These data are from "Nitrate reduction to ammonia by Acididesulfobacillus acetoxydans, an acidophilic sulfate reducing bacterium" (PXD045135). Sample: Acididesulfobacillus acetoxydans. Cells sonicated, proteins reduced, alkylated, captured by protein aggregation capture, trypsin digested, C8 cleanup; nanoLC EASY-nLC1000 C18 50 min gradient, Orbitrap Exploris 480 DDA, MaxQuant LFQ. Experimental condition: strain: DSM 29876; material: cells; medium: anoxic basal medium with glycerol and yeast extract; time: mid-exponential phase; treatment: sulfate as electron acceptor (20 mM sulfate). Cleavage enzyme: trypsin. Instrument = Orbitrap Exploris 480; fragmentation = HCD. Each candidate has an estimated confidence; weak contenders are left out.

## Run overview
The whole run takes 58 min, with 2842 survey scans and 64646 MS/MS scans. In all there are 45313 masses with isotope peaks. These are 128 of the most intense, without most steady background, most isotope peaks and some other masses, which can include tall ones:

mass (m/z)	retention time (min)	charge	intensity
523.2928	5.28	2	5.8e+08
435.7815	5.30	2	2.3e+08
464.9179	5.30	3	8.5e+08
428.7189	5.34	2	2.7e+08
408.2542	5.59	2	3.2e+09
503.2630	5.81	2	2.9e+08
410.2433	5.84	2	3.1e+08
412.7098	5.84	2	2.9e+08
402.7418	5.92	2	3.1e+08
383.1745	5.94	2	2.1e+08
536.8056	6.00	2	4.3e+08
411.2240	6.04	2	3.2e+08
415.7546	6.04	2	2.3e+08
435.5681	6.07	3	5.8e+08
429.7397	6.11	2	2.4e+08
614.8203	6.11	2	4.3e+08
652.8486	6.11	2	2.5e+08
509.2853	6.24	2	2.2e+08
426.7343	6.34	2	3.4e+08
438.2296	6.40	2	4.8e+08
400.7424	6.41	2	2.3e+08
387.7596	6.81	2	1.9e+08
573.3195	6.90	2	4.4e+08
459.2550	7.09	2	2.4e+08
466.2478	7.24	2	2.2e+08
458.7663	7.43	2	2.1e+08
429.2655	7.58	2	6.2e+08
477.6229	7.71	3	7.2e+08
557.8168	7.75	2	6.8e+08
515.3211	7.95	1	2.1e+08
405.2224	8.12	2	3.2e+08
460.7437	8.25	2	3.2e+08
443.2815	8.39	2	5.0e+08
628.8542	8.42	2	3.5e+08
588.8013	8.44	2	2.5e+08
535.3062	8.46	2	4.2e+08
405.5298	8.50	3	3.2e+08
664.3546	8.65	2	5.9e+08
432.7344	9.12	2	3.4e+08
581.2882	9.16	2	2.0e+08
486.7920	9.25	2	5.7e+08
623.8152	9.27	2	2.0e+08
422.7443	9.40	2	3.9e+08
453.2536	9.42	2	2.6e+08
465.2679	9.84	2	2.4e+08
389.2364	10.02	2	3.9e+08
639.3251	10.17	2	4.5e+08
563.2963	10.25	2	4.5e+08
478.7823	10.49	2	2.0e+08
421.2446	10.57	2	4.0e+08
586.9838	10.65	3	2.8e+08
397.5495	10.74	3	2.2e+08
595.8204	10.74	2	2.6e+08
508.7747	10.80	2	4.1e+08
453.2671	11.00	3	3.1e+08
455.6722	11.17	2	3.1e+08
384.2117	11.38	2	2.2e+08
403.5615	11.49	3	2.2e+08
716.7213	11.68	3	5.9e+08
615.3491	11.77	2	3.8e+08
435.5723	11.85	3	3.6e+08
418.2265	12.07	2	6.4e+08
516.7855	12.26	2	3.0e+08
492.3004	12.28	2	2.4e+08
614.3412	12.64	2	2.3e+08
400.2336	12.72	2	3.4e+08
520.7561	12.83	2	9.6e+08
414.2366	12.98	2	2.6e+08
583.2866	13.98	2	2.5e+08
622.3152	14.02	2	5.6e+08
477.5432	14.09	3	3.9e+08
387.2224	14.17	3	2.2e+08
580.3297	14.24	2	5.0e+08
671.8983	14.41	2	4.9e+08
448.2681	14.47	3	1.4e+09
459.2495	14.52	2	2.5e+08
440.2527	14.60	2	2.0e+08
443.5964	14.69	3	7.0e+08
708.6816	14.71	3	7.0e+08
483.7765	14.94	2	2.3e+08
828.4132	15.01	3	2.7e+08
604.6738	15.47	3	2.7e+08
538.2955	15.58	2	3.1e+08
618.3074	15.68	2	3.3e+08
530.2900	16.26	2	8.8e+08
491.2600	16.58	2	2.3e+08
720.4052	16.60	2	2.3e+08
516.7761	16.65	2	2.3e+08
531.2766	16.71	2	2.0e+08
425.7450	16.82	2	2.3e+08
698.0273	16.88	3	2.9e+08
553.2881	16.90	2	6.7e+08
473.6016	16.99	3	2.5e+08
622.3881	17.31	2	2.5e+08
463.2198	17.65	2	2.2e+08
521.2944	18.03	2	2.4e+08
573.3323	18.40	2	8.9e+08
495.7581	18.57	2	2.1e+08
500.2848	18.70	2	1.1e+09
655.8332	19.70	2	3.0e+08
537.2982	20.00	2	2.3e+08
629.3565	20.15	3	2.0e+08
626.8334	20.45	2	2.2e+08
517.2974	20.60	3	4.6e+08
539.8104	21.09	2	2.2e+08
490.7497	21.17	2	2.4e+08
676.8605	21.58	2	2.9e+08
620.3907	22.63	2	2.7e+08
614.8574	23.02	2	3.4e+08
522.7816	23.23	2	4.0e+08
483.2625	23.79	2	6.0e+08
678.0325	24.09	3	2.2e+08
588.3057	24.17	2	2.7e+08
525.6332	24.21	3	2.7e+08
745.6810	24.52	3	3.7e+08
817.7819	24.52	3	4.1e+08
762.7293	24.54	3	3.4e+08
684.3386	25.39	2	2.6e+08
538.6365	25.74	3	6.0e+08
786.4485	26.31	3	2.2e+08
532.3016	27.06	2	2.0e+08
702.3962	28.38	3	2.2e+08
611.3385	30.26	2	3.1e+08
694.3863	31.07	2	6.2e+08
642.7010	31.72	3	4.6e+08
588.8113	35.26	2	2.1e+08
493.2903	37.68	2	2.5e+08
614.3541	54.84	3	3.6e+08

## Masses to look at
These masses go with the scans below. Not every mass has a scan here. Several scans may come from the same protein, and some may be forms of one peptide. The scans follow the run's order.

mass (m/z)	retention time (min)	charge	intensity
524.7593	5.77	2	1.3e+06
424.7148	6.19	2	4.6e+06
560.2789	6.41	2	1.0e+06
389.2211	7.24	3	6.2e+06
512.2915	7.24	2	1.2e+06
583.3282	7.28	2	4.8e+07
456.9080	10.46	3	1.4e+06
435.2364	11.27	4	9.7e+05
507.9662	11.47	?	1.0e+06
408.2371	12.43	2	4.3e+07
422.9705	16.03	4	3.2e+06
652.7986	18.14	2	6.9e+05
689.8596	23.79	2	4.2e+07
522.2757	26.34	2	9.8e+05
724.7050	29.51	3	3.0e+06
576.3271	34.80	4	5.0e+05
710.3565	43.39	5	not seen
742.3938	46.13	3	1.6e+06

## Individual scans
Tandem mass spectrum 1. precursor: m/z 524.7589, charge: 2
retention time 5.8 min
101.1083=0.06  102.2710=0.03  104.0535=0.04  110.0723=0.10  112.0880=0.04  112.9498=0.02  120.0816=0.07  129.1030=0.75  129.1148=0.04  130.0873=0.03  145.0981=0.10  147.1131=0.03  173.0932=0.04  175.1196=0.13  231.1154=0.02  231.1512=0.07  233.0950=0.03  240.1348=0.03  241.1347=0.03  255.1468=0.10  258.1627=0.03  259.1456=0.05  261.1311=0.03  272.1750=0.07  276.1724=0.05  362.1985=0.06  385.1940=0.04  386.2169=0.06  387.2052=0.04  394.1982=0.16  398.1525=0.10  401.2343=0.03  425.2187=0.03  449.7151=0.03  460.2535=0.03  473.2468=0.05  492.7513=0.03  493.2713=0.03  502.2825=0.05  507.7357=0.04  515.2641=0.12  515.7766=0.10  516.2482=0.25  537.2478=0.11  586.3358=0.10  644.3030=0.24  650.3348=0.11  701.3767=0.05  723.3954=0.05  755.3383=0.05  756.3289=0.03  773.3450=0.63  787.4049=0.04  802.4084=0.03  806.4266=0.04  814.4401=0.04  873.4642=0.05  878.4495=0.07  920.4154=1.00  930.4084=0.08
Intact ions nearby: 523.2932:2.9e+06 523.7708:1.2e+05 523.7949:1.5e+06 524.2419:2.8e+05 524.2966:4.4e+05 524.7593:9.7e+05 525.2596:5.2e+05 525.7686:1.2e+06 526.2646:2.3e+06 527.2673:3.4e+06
Peptide call: KFEEENPR
Confidence: 0.99
From: Phosphoserine aminotransferase (serC, A0A8S0XUR1)
Peak labels: {"y1+": 175.1196, "y2+": 272.1750, "y3+": 386.2169, "y4+": 515.2641, "y5+": 644.3030, "y6+": 773.3450, "y7+": 920.4154, "b2+": 276.1724, "y2-NH3+": 255.1468, "y6-H2O+": 755.3383, "b2-H2O+": 258.1627, "b2-NH3+": 259.1456, "b3-H2O+": 387.2052, "a1+": 101.1083, "precursor-NH3++": 516.2482, "R-NH3 immonium": 112.0880, "F immonium": 120.0816, "R immonium": 129.1148}

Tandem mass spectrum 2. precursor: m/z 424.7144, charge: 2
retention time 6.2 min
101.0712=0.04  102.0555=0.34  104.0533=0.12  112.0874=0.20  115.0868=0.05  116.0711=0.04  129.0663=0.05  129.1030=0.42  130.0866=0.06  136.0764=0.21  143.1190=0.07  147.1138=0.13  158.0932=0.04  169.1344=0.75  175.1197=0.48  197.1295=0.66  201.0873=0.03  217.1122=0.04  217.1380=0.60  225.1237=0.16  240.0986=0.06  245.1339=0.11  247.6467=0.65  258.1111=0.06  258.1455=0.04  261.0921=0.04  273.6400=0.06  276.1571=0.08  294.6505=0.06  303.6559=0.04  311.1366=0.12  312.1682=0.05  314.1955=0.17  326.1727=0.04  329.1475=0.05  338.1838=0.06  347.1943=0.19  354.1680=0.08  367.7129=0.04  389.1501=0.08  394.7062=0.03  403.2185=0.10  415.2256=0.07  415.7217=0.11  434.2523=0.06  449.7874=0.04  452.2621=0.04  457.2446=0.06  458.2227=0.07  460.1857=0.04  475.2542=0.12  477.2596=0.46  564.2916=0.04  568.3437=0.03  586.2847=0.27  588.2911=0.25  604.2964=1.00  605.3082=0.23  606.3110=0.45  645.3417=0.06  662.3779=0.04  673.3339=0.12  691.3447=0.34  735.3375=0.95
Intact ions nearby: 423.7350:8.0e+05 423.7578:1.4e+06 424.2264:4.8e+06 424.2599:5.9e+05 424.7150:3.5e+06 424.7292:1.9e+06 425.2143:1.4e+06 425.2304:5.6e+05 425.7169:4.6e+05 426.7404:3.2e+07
Peptide call: LMEQAEK
Confidence: 0.99
From: Acetyl-coenzyme A carboxylase carboxyl transferase subunit alpha (accA, A0A8S0W915)
Peak labels: {"y1+": 147.1138, "y2+": 276.1571, "y3+": 347.1943, "y4+": 475.2542, "y5+": 604.2964, "y6+": 735.3375, "b2+": 245.1339, "y1-H2O+": 129.1030, "y1-NH3+": 130.0866, "y2-H2O+": 258.1455, "y4-H2O+": 457.2446, "y4-NH3+": 458.2227, "y5-H2O+": 586.2847, "a2+": 217.1380, "int. EQA-H2O": 311.1366, "int. EQA": 329.1475, "int. MEQ": 389.1501, "int. MEQA": 460.1857, "Q immonium": 101.0712, "E immonium": 102.0555, "M immonium": 104.0533}

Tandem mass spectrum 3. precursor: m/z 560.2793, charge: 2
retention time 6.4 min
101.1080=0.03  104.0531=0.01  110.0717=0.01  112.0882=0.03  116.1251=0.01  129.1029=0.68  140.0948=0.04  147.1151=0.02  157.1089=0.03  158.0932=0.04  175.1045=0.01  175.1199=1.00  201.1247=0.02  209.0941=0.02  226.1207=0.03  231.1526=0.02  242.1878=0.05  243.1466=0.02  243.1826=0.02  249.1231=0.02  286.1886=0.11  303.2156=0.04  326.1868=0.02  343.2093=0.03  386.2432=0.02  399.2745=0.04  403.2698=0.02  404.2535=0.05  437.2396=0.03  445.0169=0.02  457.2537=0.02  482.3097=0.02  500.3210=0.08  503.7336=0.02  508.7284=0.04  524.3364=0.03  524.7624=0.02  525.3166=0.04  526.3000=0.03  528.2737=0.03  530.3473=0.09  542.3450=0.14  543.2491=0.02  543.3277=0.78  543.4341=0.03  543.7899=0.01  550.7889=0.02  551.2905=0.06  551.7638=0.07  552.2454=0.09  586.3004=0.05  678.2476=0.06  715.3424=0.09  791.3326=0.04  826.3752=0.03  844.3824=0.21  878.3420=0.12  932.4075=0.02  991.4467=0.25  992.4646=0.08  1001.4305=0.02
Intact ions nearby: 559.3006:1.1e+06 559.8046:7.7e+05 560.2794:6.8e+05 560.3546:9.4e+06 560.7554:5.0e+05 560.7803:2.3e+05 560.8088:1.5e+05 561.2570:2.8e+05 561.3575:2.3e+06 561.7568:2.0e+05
Compared with scan 1, the neutral mass is about 71.04 Da heavier. Moved by the same mass: that scan's y2+ to 343.2093 (y3+ here), y3+ to 457.2537 (y4+ here), y4+ to 586.3004 (y5+ here), y5+ to 715.3424 (y6+ here), y6+ to 844.3824 (y7+ here).
Peptide call: KFEEENPRA
Confidence: 0.99
From: Phosphoserine aminotransferase (serC, A0A8S0XUR1)
Peak labels: {"y3+": 343.2093, "y4+": 457.2537, "y5+": 586.3004, "y6+": 715.3424, "y7+": 844.3824, "y8+": 991.4467, "y3-NH3+": 326.1868, "y7-H2O+": 826.3752, "a1+": 101.1080, "precursor-NH3++": 551.7638, "R-NH3 immonium": 112.0882}

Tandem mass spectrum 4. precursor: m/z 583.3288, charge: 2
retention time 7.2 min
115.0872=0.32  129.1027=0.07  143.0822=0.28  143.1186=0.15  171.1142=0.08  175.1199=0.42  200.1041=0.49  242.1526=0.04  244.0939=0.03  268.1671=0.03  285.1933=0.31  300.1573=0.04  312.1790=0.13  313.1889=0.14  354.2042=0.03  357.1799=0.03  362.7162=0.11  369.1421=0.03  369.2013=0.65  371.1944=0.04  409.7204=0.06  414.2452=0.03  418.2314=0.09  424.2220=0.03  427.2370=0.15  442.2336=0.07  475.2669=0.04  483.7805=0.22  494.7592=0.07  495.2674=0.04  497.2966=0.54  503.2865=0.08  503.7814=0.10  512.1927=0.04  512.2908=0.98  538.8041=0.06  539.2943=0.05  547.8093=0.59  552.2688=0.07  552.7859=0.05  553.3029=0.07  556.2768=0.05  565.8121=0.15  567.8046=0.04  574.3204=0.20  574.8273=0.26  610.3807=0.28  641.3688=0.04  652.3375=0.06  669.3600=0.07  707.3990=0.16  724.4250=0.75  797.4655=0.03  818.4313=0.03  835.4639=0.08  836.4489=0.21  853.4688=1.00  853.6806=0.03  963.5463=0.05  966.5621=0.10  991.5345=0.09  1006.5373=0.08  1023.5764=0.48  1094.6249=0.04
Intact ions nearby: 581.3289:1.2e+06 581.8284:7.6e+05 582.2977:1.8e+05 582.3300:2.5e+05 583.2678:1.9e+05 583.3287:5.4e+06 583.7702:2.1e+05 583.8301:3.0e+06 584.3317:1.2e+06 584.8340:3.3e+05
Peptide call: AAGLENLKGHR
Confidence: 0.99
From: Phosphoserine aminotransferase (serC, A0A8S0XUR1)
Peak labels: {"y1+": 175.1199, "y2+": 312.1790, "y3+": 369.2013, "y4+": 497.2966, "y5+": 610.3807, "y6+": 724.4250, "y6++": 362.7162, "y7+": 853.4688, "y7++": 427.2370, "y8+": 966.5621, "y8++": 483.7805, "y9+": 1023.5764, "y9++": 512.2908, "y10++": 547.8093, "b2+": 143.0822, "b3+": 200.1041, "b4+": 313.1889, "b5+": 442.2336, "b6+": 556.2768, "b7+": 669.3600, "b10+": 991.5345, "y6-NH3+": 707.3990, "y6-NH3++": 354.2042, "y7-H2O+": 835.4639, "y7-NH3+": 836.4489, "y7-H2O++": 418.2314, "y8-NH3++": 475.2669, "y9-H2O++": 503.2865, "y9-NH3++": 503.7814, "y10-H2O++": 538.8041, "y10-NH3++": 539.2943, "b5-H2O+": 424.2220, "b7-NH3+": 652.3375, "a2+": 115.0872, "a4+": 285.1933, "a7+": 641.3688, "a10+": 963.5463, "precursor-H2O++": 574.3204, "int. GL-CO": 143.1186, "int. GL": 171.1142, "int. AGL": 242.1526, "int. EN": 244.0939, "int. GLE": 300.1573, "int. LEN": 357.1799, "int. AGLE": 371.1944, "precursor-H2O++ M+1": 574.8273}

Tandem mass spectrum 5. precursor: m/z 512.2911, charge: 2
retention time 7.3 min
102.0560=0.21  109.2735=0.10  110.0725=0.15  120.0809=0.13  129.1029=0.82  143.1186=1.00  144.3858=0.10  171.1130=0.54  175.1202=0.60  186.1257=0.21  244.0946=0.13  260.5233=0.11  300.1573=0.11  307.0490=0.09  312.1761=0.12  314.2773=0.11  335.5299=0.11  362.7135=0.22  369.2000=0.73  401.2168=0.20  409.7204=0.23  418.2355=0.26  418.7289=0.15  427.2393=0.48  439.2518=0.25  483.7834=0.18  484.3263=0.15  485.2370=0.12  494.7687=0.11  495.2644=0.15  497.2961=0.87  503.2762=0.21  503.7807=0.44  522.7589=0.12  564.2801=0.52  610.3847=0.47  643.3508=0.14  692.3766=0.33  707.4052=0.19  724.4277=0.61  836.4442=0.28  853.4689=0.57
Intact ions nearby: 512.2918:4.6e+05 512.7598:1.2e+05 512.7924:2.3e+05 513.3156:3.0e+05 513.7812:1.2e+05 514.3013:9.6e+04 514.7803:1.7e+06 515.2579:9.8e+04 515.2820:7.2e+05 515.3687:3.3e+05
Compared with scan 4, this peptide measures about 142.08 Da lighter. Recurring here: scan 4's y3+, y4+, y5+, y6+, y6++, y7+, y7++ and y8++. Moved by the same mass: scan 4's b4+ to 171.1130 (b2+ here), b5+ to 300.1573 (b3+ here).
Peptide call: GLENLKGHR
Confidence: 0.99
From: Phosphoserine aminotransferase (serC, A0A8S0XUR1)
Peak labels: {"y1+": 175.1202, "y2+": 312.1761, "y3+": 369.2000, "y4+": 497.2961, "y5+": 610.3847, "y6+": 724.4277, "y6++": 362.7135, "y7+": 853.4689, "y7++": 427.2393, "y8++": 483.7834, "b2+": 171.1130, "b3+": 300.1573, "y6-NH3+": 707.4052, "y7-NH3+": 836.4442, "y7-H2O++": 418.2355, "y7-NH3++": 418.7289, "a2+": 143.1186, "precursor-H2O++": 503.2762, "precursor-NH3++": 503.7807, "int. KG": 186.1257, "int. EN": 244.0946, "E immonium": 102.0560, "H immonium": 110.0725}

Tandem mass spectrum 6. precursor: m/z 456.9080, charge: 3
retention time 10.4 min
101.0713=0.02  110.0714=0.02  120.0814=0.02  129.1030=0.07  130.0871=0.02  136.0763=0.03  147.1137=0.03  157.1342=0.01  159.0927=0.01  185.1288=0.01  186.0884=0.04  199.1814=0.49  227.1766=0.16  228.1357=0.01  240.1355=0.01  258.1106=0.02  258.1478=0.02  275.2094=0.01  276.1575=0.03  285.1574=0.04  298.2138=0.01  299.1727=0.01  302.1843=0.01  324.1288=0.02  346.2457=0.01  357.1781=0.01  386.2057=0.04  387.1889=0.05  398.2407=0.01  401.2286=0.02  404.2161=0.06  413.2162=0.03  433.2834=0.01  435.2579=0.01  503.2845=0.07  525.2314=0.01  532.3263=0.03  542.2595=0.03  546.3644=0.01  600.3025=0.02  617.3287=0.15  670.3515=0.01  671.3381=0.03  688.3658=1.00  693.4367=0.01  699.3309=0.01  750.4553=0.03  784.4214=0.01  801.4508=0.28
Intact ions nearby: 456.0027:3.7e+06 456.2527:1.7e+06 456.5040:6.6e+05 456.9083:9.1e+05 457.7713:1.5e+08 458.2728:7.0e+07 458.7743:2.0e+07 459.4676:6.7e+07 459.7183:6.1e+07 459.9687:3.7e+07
Peptide call: ADHINTGQWAKK
Confidence: 0.85
Close rivals: other (0.15)
From: Phosphoserine aminotransferase (serC, A0A8S0XUR1)
Peak labels: {"y1+": 147.1137, "y2+": 275.2094, "y3+": 346.2457, "y4+": 532.3263, "b3+": 324.1288, "y1-H2O+": 129.1030, "y1-NH3+": 130.0871, "Q immonium": 101.0713, "H immonium": 110.0714, "W immonium": 159.0927}

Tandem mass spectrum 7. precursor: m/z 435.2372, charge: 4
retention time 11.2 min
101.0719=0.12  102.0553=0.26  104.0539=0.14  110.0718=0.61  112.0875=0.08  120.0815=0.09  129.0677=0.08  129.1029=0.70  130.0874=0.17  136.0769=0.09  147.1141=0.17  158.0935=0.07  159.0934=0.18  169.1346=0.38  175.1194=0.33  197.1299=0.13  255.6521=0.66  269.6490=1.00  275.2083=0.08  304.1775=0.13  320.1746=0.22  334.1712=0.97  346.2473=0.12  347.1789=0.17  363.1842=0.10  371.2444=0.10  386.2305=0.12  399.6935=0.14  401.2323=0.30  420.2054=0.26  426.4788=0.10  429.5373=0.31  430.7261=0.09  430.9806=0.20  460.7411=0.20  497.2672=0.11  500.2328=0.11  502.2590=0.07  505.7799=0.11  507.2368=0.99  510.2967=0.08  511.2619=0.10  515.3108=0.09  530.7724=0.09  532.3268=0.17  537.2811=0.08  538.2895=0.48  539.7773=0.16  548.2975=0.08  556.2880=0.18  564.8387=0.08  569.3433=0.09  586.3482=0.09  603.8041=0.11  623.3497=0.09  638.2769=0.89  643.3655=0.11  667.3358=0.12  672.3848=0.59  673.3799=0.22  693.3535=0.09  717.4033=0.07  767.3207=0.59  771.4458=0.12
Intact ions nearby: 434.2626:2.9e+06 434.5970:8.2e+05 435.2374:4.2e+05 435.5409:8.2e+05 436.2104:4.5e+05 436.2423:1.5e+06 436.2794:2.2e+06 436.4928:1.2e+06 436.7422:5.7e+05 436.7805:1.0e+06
Against scan 6, this peptide measures about 369.22 Da heavier. Shared peaks include scan 6's y1+, y2+, y3+ and y4+. Moved by the same mass: scan 6's b3+ to 693.3535 (b6+ here).
Peptide call: NRVADHINTGQWAKK
Confidence: 0.99
From: Phosphoserine aminotransferase (serC, A0A8S0XUR1)
Peak labels: {"y1+": 147.1141, "y2+": 275.2083, "y3+": 346.2473, "y4+": 532.3268, "y6+": 717.4033, "b2++": 136.0769, "b5+": 556.2880, "b6+": 693.3535, "b6++": 347.1789, "b8++": 460.7411, "b9++": 511.2619, "b10++": 539.7773, "b11++": 603.8041, "y1-H2O+": 129.1029, "y1-NH3+": 130.0874, "y4-NH3+": 515.3108, "y5-NH3+": 643.3655, "b9-H2O++": 502.2590, "b10-H2O++": 530.7724, "precursor-H2O++++": 430.7261, "precursor-NH3++++": 430.9806, "Q immonium": 101.0719, "H immonium": 110.0718, "R-NH3 immonium": 112.0875, "W immonium": 159.0934}
Apparently also in the isolation window: RFPHEMSGGMR [z=3] - y1+ 175.1194, b2+ 304.1775, y3+ 363.1842, b3+ 401.2323, y4+ 420.2054, y5+ 507.2368, b4+ 538.2895, y6+ 638.2769, b5+ 667.3358, y7+ 767.3207

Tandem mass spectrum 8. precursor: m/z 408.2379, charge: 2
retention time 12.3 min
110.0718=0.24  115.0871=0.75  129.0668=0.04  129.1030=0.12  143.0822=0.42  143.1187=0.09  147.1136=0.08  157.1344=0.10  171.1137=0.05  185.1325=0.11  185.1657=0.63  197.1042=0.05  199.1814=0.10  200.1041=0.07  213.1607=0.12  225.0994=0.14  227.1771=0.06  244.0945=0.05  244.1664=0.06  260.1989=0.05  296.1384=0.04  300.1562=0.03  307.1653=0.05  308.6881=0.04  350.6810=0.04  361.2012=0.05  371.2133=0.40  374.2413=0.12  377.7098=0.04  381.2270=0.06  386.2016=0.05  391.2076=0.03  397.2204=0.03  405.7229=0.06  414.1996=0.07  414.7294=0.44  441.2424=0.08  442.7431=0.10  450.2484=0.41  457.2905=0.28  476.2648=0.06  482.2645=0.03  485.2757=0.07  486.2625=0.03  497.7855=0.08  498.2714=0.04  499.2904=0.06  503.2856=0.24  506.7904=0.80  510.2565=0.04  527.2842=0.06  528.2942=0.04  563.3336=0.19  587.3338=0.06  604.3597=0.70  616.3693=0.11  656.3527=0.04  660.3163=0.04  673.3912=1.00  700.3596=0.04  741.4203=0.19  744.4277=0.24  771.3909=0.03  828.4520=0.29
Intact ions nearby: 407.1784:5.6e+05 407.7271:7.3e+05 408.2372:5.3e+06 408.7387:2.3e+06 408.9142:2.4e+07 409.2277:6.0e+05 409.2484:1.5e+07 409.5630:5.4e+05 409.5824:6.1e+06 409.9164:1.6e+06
Relative to scan 4, this peptide measures about 350.18 Da lighter. Recurring here: scan 4's b2+ and b3+. Moved by the same mass: that scan's y4+ to 147.1136 (y1+ here), y5+ to 260.1989 (y2+ here), y6+ to 374.2413 (y3+ here), y7+ to 503.2856 (y4+ here), y8+ to 616.3693 (y5+ here).
Peptide call: AAGLENLK
Confidence: 0.99
From: Phosphoserine aminotransferase (serC, A0A8S0XUR1)
Peak labels: {"y1+": 147.1136, "y2+": 260.1989, "y3+": 374.2413, "y4+": 503.2856, "y5+": 616.3693, "y5++": 308.6881, "y6+": 673.3912, "y7+": 744.4277, "b2+": 143.0822, "b3+": 200.1041, "y1-H2O+": 129.1030, "y4-H2O+": 485.2757, "y4-NH3+": 486.2625, "a2+": 115.0871, "int. GLE": 300.1562, "int. GLEN": 414.1996}
Apparently also in the isolation window: VILASHFGRPK [z=3] - b2+ 213.1607, y2+ 244.1664, y4+ 457.2905, y5+ 604.3597, y6+ 741.4203, y7+ 828.4520

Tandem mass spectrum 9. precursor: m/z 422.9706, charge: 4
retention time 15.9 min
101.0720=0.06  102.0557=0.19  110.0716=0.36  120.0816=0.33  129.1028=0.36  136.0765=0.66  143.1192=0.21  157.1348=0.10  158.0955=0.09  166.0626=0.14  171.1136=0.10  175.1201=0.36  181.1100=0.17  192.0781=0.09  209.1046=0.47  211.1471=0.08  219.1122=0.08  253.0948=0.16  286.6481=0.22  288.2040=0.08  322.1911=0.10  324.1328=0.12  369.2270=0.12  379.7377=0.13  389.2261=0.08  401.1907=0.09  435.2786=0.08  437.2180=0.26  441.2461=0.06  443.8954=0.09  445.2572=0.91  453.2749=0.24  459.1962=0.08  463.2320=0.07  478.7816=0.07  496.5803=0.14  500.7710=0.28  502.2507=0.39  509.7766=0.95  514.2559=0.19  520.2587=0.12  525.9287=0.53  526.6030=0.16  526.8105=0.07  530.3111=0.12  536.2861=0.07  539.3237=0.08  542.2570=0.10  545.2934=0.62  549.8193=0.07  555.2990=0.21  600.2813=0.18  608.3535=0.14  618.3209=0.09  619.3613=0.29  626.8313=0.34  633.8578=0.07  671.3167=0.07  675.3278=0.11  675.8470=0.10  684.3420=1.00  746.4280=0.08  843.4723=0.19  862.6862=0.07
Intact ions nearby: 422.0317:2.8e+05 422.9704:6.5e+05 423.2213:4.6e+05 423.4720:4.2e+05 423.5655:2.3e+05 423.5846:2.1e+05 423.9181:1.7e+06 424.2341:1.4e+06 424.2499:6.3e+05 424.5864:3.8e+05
Peptide call: LAHDYAENRPSFIR
Confidence: 0.99
From: Dimethyl sulfoxide reductase DmsA (DEACI_1820, A0A8S0XWP5)
Peak labels: {"y1+": 175.1201, "y2+": 288.2040, "y3+": 435.2786, "y5+": 619.3613, "y7++": 445.2572, "y8++": 509.7766, "y9++": 545.2934, "y10++": 626.8313, "y11++": 684.3420, "y12+++": 502.2507, "y13+++": 525.9287, "b3+": 322.1911, "b4+": 437.2180, "b4++": 219.1122, "b5+": 600.2813, "b6+": 671.3167, "y1-NH3+": 158.0955, "y8-H2O++": 500.7710, "y9-H2O++": 536.2861, "y10-NH3++": 618.3209, "y11-H2O++": 675.3278, "a2+": 157.1348, "int. AH-CO": 181.1100, "int. AH": 209.1046, "int. HD": 253.0948, "int. AHD": 324.1328, "E immonium": 102.0557, "H immonium": 110.0716, "F immonium": 120.0816, "Y immonium": 136.0765}

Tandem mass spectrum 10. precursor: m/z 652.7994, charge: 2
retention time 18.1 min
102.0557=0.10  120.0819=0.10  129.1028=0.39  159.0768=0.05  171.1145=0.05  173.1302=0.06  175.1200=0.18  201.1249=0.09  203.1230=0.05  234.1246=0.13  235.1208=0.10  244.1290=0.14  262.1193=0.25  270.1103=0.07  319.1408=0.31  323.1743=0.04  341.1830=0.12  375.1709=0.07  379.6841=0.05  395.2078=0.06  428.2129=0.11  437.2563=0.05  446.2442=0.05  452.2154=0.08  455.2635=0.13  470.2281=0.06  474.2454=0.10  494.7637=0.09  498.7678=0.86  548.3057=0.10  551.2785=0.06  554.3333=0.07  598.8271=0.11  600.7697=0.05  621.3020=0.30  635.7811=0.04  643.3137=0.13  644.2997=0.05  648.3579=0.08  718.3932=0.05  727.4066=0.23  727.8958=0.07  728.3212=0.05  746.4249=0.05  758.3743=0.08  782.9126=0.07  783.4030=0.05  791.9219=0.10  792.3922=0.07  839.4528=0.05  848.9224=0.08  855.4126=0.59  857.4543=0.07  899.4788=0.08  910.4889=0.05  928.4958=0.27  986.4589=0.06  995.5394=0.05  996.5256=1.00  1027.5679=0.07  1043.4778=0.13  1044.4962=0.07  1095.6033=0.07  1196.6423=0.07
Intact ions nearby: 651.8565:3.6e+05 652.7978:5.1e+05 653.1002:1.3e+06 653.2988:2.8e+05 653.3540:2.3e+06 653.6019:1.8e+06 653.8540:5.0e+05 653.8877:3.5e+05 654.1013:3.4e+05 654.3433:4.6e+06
Peptide call: NFGMPHPEGYR
Confidence: 0.99
From: Acetyl-coenzyme A carboxylase carboxyl transferase subunit alpha (accA, A0A8S0W915)
Peak labels: {"y1+": 175.1200, "y3+": 395.2078, "y5+": 621.3020, "y6++": 379.6841, "y7+": 855.4126, "y7++": 428.2129, "y8+": 986.4589, "y9+": 1043.4778, "b2+": 262.1193, "b3+": 319.1408, "a2+": 234.1246, "E immonium": 102.0557, "F immonium": 120.0819}
Apparently also in the isolation window: SGVMVKPASAVEGTVTVPGDKSISHR [z=4] - b3+ 244.1290, b4+ 375.1709, b9+ 857.4543, y8+ 899.4788, b10+ 928.4958, y9+ 996.5256, b11+ 1027.5679, y10+ 1095.6033, y11+ 1196.6423

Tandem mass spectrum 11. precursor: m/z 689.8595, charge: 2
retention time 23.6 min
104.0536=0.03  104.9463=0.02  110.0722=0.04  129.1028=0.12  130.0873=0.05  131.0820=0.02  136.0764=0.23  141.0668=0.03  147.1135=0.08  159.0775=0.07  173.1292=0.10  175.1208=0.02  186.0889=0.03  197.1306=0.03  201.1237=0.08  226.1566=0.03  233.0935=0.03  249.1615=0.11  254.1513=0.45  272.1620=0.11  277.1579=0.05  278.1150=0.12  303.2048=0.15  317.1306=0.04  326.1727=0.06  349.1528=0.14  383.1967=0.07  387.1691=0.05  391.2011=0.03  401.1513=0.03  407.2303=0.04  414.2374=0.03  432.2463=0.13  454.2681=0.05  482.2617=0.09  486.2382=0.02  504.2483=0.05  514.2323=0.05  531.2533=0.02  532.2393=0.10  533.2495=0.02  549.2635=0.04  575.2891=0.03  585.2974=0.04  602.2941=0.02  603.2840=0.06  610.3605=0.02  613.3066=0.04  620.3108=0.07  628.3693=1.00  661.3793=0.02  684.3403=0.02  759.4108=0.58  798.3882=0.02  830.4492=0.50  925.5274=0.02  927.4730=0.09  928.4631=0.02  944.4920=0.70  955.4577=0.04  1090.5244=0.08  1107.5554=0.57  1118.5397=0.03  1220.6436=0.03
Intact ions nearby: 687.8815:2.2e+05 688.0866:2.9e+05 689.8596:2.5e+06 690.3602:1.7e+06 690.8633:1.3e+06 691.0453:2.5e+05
Peptide call: ASIYNAMPVEGVK
Confidence: 0.99
From: Phosphoserine aminotransferase (serC, A0A8S0XUR1)
Peak labels: {"y1+": 147.1135, "y3+": 303.2048, "y4+": 432.2463, "y6+": 628.3693, "y7+": 759.4108, "y8+": 830.4492, "y9+": 944.4920, "y10+": 1107.5554, "y11+": 1220.6436, "b2+": 159.0775, "b3+": 272.1620, "b6+": 620.3108, "y1-H2O+": 129.1028, "y1-NH3+": 130.0873, "y4-H2O+": 414.2374, "y6-H2O+": 610.3605, "y9-NH3+": 927.4730, "y10-NH3+": 1090.5244, "b2-H2O+": 141.0668, "b3-H2O+": 254.1513, "b5-H2O+": 531.2533, "b5-NH3+": 532.2393, "b6-H2O+": 602.2941, "b6-NH3+": 603.2840, "a2+": 131.0820, "int. SI-CO": 173.1292, "int. NA": 186.0889, "int. PV": 197.1306, "int. SI": 201.1237, "int. IY-CO": 249.1615, "int. IY": 277.1579, "int. YN": 278.1150, "int. NAM": 317.1306, "int. PVE": 326.1727, "int. YNA": 349.1528, "int. PVEG": 383.1967, "int. IYN": 391.2011, "int. PVEGV": 482.2617, "M immonium": 104.0536, "Y immonium": 136.0764}

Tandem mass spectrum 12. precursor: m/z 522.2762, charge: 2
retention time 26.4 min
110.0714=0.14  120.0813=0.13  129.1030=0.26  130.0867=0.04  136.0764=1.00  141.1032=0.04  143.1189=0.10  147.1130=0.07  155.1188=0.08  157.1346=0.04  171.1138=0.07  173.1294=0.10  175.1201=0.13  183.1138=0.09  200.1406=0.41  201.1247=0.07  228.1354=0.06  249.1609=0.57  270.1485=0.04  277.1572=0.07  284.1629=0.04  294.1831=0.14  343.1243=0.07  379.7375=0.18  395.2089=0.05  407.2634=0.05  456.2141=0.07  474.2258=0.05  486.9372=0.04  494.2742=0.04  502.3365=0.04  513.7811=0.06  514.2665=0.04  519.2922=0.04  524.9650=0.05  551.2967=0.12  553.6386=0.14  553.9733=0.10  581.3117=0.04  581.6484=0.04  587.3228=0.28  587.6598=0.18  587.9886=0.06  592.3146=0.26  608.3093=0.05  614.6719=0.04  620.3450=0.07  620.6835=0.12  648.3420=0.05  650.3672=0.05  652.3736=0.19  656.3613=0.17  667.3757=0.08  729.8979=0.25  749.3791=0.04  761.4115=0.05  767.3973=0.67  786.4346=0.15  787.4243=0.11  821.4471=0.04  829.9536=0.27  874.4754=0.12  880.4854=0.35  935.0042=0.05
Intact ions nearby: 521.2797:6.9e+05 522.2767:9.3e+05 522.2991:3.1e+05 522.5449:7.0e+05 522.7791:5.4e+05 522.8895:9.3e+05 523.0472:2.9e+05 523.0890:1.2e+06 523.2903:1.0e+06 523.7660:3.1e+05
Peptide call: YLDGSTLFK
Confidence: 0.99
From: Phosphoserine aminotransferase (serC, A0A8S0XUR1)
Peak labels: {"y1+": 147.1130, "y2+": 294.1831, "y3+": 407.2634, "y6+": 652.3736, "y7+": 767.3973, "y8+": 880.4854, "b2+": 277.1572, "y1-H2O+": 129.1030, "y1-NH3+": 130.0867, "y7-H2O+": 749.3791, "a2+": 249.1609, "F immonium": 120.0813, "Y immonium": 136.0764}

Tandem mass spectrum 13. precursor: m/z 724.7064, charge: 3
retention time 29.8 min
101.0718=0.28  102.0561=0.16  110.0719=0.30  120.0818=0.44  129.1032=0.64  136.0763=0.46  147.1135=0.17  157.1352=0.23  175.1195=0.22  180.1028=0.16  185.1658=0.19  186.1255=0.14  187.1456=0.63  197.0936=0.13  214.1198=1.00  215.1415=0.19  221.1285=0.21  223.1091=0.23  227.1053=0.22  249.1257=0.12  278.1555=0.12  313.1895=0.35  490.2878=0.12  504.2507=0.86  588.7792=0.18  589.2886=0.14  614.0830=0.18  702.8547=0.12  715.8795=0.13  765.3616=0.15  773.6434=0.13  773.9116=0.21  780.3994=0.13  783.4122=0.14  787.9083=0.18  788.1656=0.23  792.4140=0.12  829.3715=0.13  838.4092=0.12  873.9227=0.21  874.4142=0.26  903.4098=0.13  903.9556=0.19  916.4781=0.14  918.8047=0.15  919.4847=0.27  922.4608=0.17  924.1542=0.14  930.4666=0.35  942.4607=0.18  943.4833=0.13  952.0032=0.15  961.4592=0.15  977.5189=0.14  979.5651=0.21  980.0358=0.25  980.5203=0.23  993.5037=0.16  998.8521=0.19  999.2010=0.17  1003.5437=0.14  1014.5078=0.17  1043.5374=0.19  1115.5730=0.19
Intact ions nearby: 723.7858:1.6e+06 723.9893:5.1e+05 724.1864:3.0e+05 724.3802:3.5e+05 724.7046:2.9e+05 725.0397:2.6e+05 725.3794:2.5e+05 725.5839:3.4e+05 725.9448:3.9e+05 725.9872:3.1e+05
Peptide call: VNVIATSEDKTFSYIPEMK
Confidence: 0.99
From: Phosphoserine aminotransferase (serC, A0A8S0XUR1)
Peak labels: {"y1+": 147.1135, "y2+": 278.1555, "y4+": 504.2507, "y6+": 780.3994, "y8+": 1014.5078, "y14++": 838.4092, "y15++": 873.9227, "y16++": 930.4666, "b2+": 214.1198, "b3+": 313.1895, "y1-H2O+": 129.1032, "b2-NH3+": 197.0936, "a2+": 186.1255, "E immonium": 102.0561, "F immonium": 120.0818, "Y immonium": 136.0763}

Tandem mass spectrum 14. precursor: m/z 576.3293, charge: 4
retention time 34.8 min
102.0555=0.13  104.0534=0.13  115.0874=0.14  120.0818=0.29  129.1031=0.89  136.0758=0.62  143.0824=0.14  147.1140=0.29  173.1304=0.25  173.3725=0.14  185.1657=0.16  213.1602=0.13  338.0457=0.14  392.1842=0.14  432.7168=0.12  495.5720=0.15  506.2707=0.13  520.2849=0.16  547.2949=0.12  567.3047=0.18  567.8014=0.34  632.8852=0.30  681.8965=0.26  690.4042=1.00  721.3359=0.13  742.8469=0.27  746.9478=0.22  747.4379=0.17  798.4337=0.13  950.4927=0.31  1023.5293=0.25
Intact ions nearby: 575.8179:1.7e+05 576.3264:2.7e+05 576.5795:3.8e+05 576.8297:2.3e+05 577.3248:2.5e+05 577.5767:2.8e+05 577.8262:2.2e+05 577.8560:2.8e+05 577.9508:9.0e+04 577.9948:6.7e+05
Peptide call: AALLYDYLDGSTLFKGTVVKK
Confidence: 0.90
From: Phosphoserine aminotransferase (serC, A0A8S0XUR1)
Peak labels: {"y1+": 147.1140, "y12++": 632.8852, "y13++": 690.4042, "y14++": 746.9478, "b2+": 143.0824, "y1-H2O+": 129.1031, "y13-NH3++": 681.8965, "a2+": 115.0874, "int. LYD": 392.1842, "F immonium": 120.0818, "Y immonium": 136.0758}

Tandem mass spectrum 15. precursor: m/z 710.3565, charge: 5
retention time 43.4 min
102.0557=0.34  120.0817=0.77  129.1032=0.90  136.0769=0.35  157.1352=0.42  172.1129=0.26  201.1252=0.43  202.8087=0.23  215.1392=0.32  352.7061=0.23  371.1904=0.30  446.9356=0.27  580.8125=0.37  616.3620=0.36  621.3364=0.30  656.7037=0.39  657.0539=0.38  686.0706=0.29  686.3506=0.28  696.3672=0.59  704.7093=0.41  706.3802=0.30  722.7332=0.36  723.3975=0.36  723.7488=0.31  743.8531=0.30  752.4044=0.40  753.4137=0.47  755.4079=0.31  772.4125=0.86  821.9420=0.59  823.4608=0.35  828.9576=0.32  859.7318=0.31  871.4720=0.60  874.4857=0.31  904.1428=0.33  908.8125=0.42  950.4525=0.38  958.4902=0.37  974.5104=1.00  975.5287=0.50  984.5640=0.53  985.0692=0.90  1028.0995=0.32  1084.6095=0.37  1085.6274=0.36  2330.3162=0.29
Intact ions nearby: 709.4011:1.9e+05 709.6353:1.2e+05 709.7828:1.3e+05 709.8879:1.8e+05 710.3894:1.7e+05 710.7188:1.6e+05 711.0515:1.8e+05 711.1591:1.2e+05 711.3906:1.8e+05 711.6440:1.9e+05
Peptide call: none found

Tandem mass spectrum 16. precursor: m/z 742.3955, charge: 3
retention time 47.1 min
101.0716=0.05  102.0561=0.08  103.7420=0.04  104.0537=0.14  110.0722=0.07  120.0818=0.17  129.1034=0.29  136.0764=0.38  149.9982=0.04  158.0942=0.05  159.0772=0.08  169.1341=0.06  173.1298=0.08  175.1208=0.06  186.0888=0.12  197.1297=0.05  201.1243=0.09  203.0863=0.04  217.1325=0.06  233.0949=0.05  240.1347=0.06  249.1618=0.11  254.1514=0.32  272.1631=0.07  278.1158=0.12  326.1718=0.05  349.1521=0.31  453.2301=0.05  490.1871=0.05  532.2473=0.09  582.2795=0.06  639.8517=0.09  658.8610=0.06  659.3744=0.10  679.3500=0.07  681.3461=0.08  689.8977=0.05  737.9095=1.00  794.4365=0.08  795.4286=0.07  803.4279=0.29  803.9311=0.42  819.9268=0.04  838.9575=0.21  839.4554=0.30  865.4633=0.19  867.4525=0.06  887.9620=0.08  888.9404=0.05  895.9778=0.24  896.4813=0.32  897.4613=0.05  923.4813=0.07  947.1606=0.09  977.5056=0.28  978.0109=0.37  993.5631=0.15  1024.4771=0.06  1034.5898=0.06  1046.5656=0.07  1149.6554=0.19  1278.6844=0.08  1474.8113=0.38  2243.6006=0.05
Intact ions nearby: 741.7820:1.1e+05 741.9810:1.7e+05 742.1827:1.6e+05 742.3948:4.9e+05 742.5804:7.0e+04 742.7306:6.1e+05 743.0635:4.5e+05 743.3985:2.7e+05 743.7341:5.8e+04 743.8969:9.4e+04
Against scan 11, the neutral mass is about 846.46 Da heavier. The peaks in common include that scan's b2+ and b3+. Moved by the same mass: that scan's y1+ to 993.5631 (y8+ here), y3+ to 1149.6554 (y10+ here), y4+ to 1278.6844 (y11+ here), y6+ to 1474.8113 (y13+ here).
Peptide call: ASIYNAMPVEGVKALVEFMR
Confidence: 0.99
From: Phosphoserine aminotransferase (serC, A0A8S0XUR1)
Peak labels: {"y1+": 175.1208, "y3+": 453.2301, "y4+": 582.2795, "y5+": 681.3461, "y6+": 794.4365, "y7+": 865.4633, "y8+": 993.5631, "y10+": 1149.6554, "y11+": 1278.6844, "y11++": 639.8517, "y13+": 1474.8113, "y13++": 737.9095, "y14++": 803.4279, "y15++": 838.9575, "y16++": 895.9778, "y17++": 977.5056, "b2+": 159.0772, "b3+": 272.1631, "y1-NH3+": 158.0942, "b3-H2O+": 254.1514, "b5-NH3+": 532.2473, "int. PV-CO": 169.1341, "int. SI-CO": 173.1298, "int. NA": 186.0888, "int. PV": 197.1297, "int. SI": 201.1243, "int. AM": 203.0863, "int. YN": 278.1158, "int. PVE": 326.1718, "int. YNA": 349.1521, "E immonium": 102.0561, "M immonium": 104.0537, "F immonium": 120.0818, "Y immonium": 136.0764, "y14++ M+1": 803.9311, "y15++ M+1": 839.4554, "y16++ M+1": 896.4813, "y17++ M+1": 978.0109}

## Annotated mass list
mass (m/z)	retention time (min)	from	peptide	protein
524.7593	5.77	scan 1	KFEEENPR	serC
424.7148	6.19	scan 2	LMEQAEK	accA
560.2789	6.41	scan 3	KFEEENPRA	serC
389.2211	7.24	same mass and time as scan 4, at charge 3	AAGLENLKGHR	serC
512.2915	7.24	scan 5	GLENLKGHR	serC
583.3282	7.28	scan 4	AAGLENLKGHR	serC
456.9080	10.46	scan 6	ADHINTGQWAKK	serC
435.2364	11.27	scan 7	NRVADHINTGQWAKK	serC
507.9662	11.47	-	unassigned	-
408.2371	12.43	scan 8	AAGLENLK	serC
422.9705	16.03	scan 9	LAHDYAENRPSFIR	Dimethyl sulfoxide reductase DmsA (A0A8S0XWP5)
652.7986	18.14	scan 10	NFGMPHPEGYR	accA
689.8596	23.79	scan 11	ASIYNAMPVEGVK	serC
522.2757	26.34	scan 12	YLDGSTLFK	serC
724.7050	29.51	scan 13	VNVIATSEDKTFSYIPEMK	serC
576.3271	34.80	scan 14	AALLYDYLDGSTLFKGTVVKK	serC
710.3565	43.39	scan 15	unassigned	-
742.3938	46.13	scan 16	ASIYNAMPVEGVKALVEFMR	serC

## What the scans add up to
- Scans 1, 3, 4, 5, 6, 7, 8, 11, 12, 13, 14 and 16: 12 peptides of Phosphoserine aminotransferase (serC, A0A8S0XUR1). These scans cover residues 87-101, 112-130, 268-288, 314-324 and 331-359 of its 359 residues.
- Scans 2 and 10: 2 peptides of Acetyl-coenzyme A carboxylase carboxyl transferase subunit alpha (accA, A0A8S0W915). These scans cover residues 127-137 and 142-148 of its 361 residues.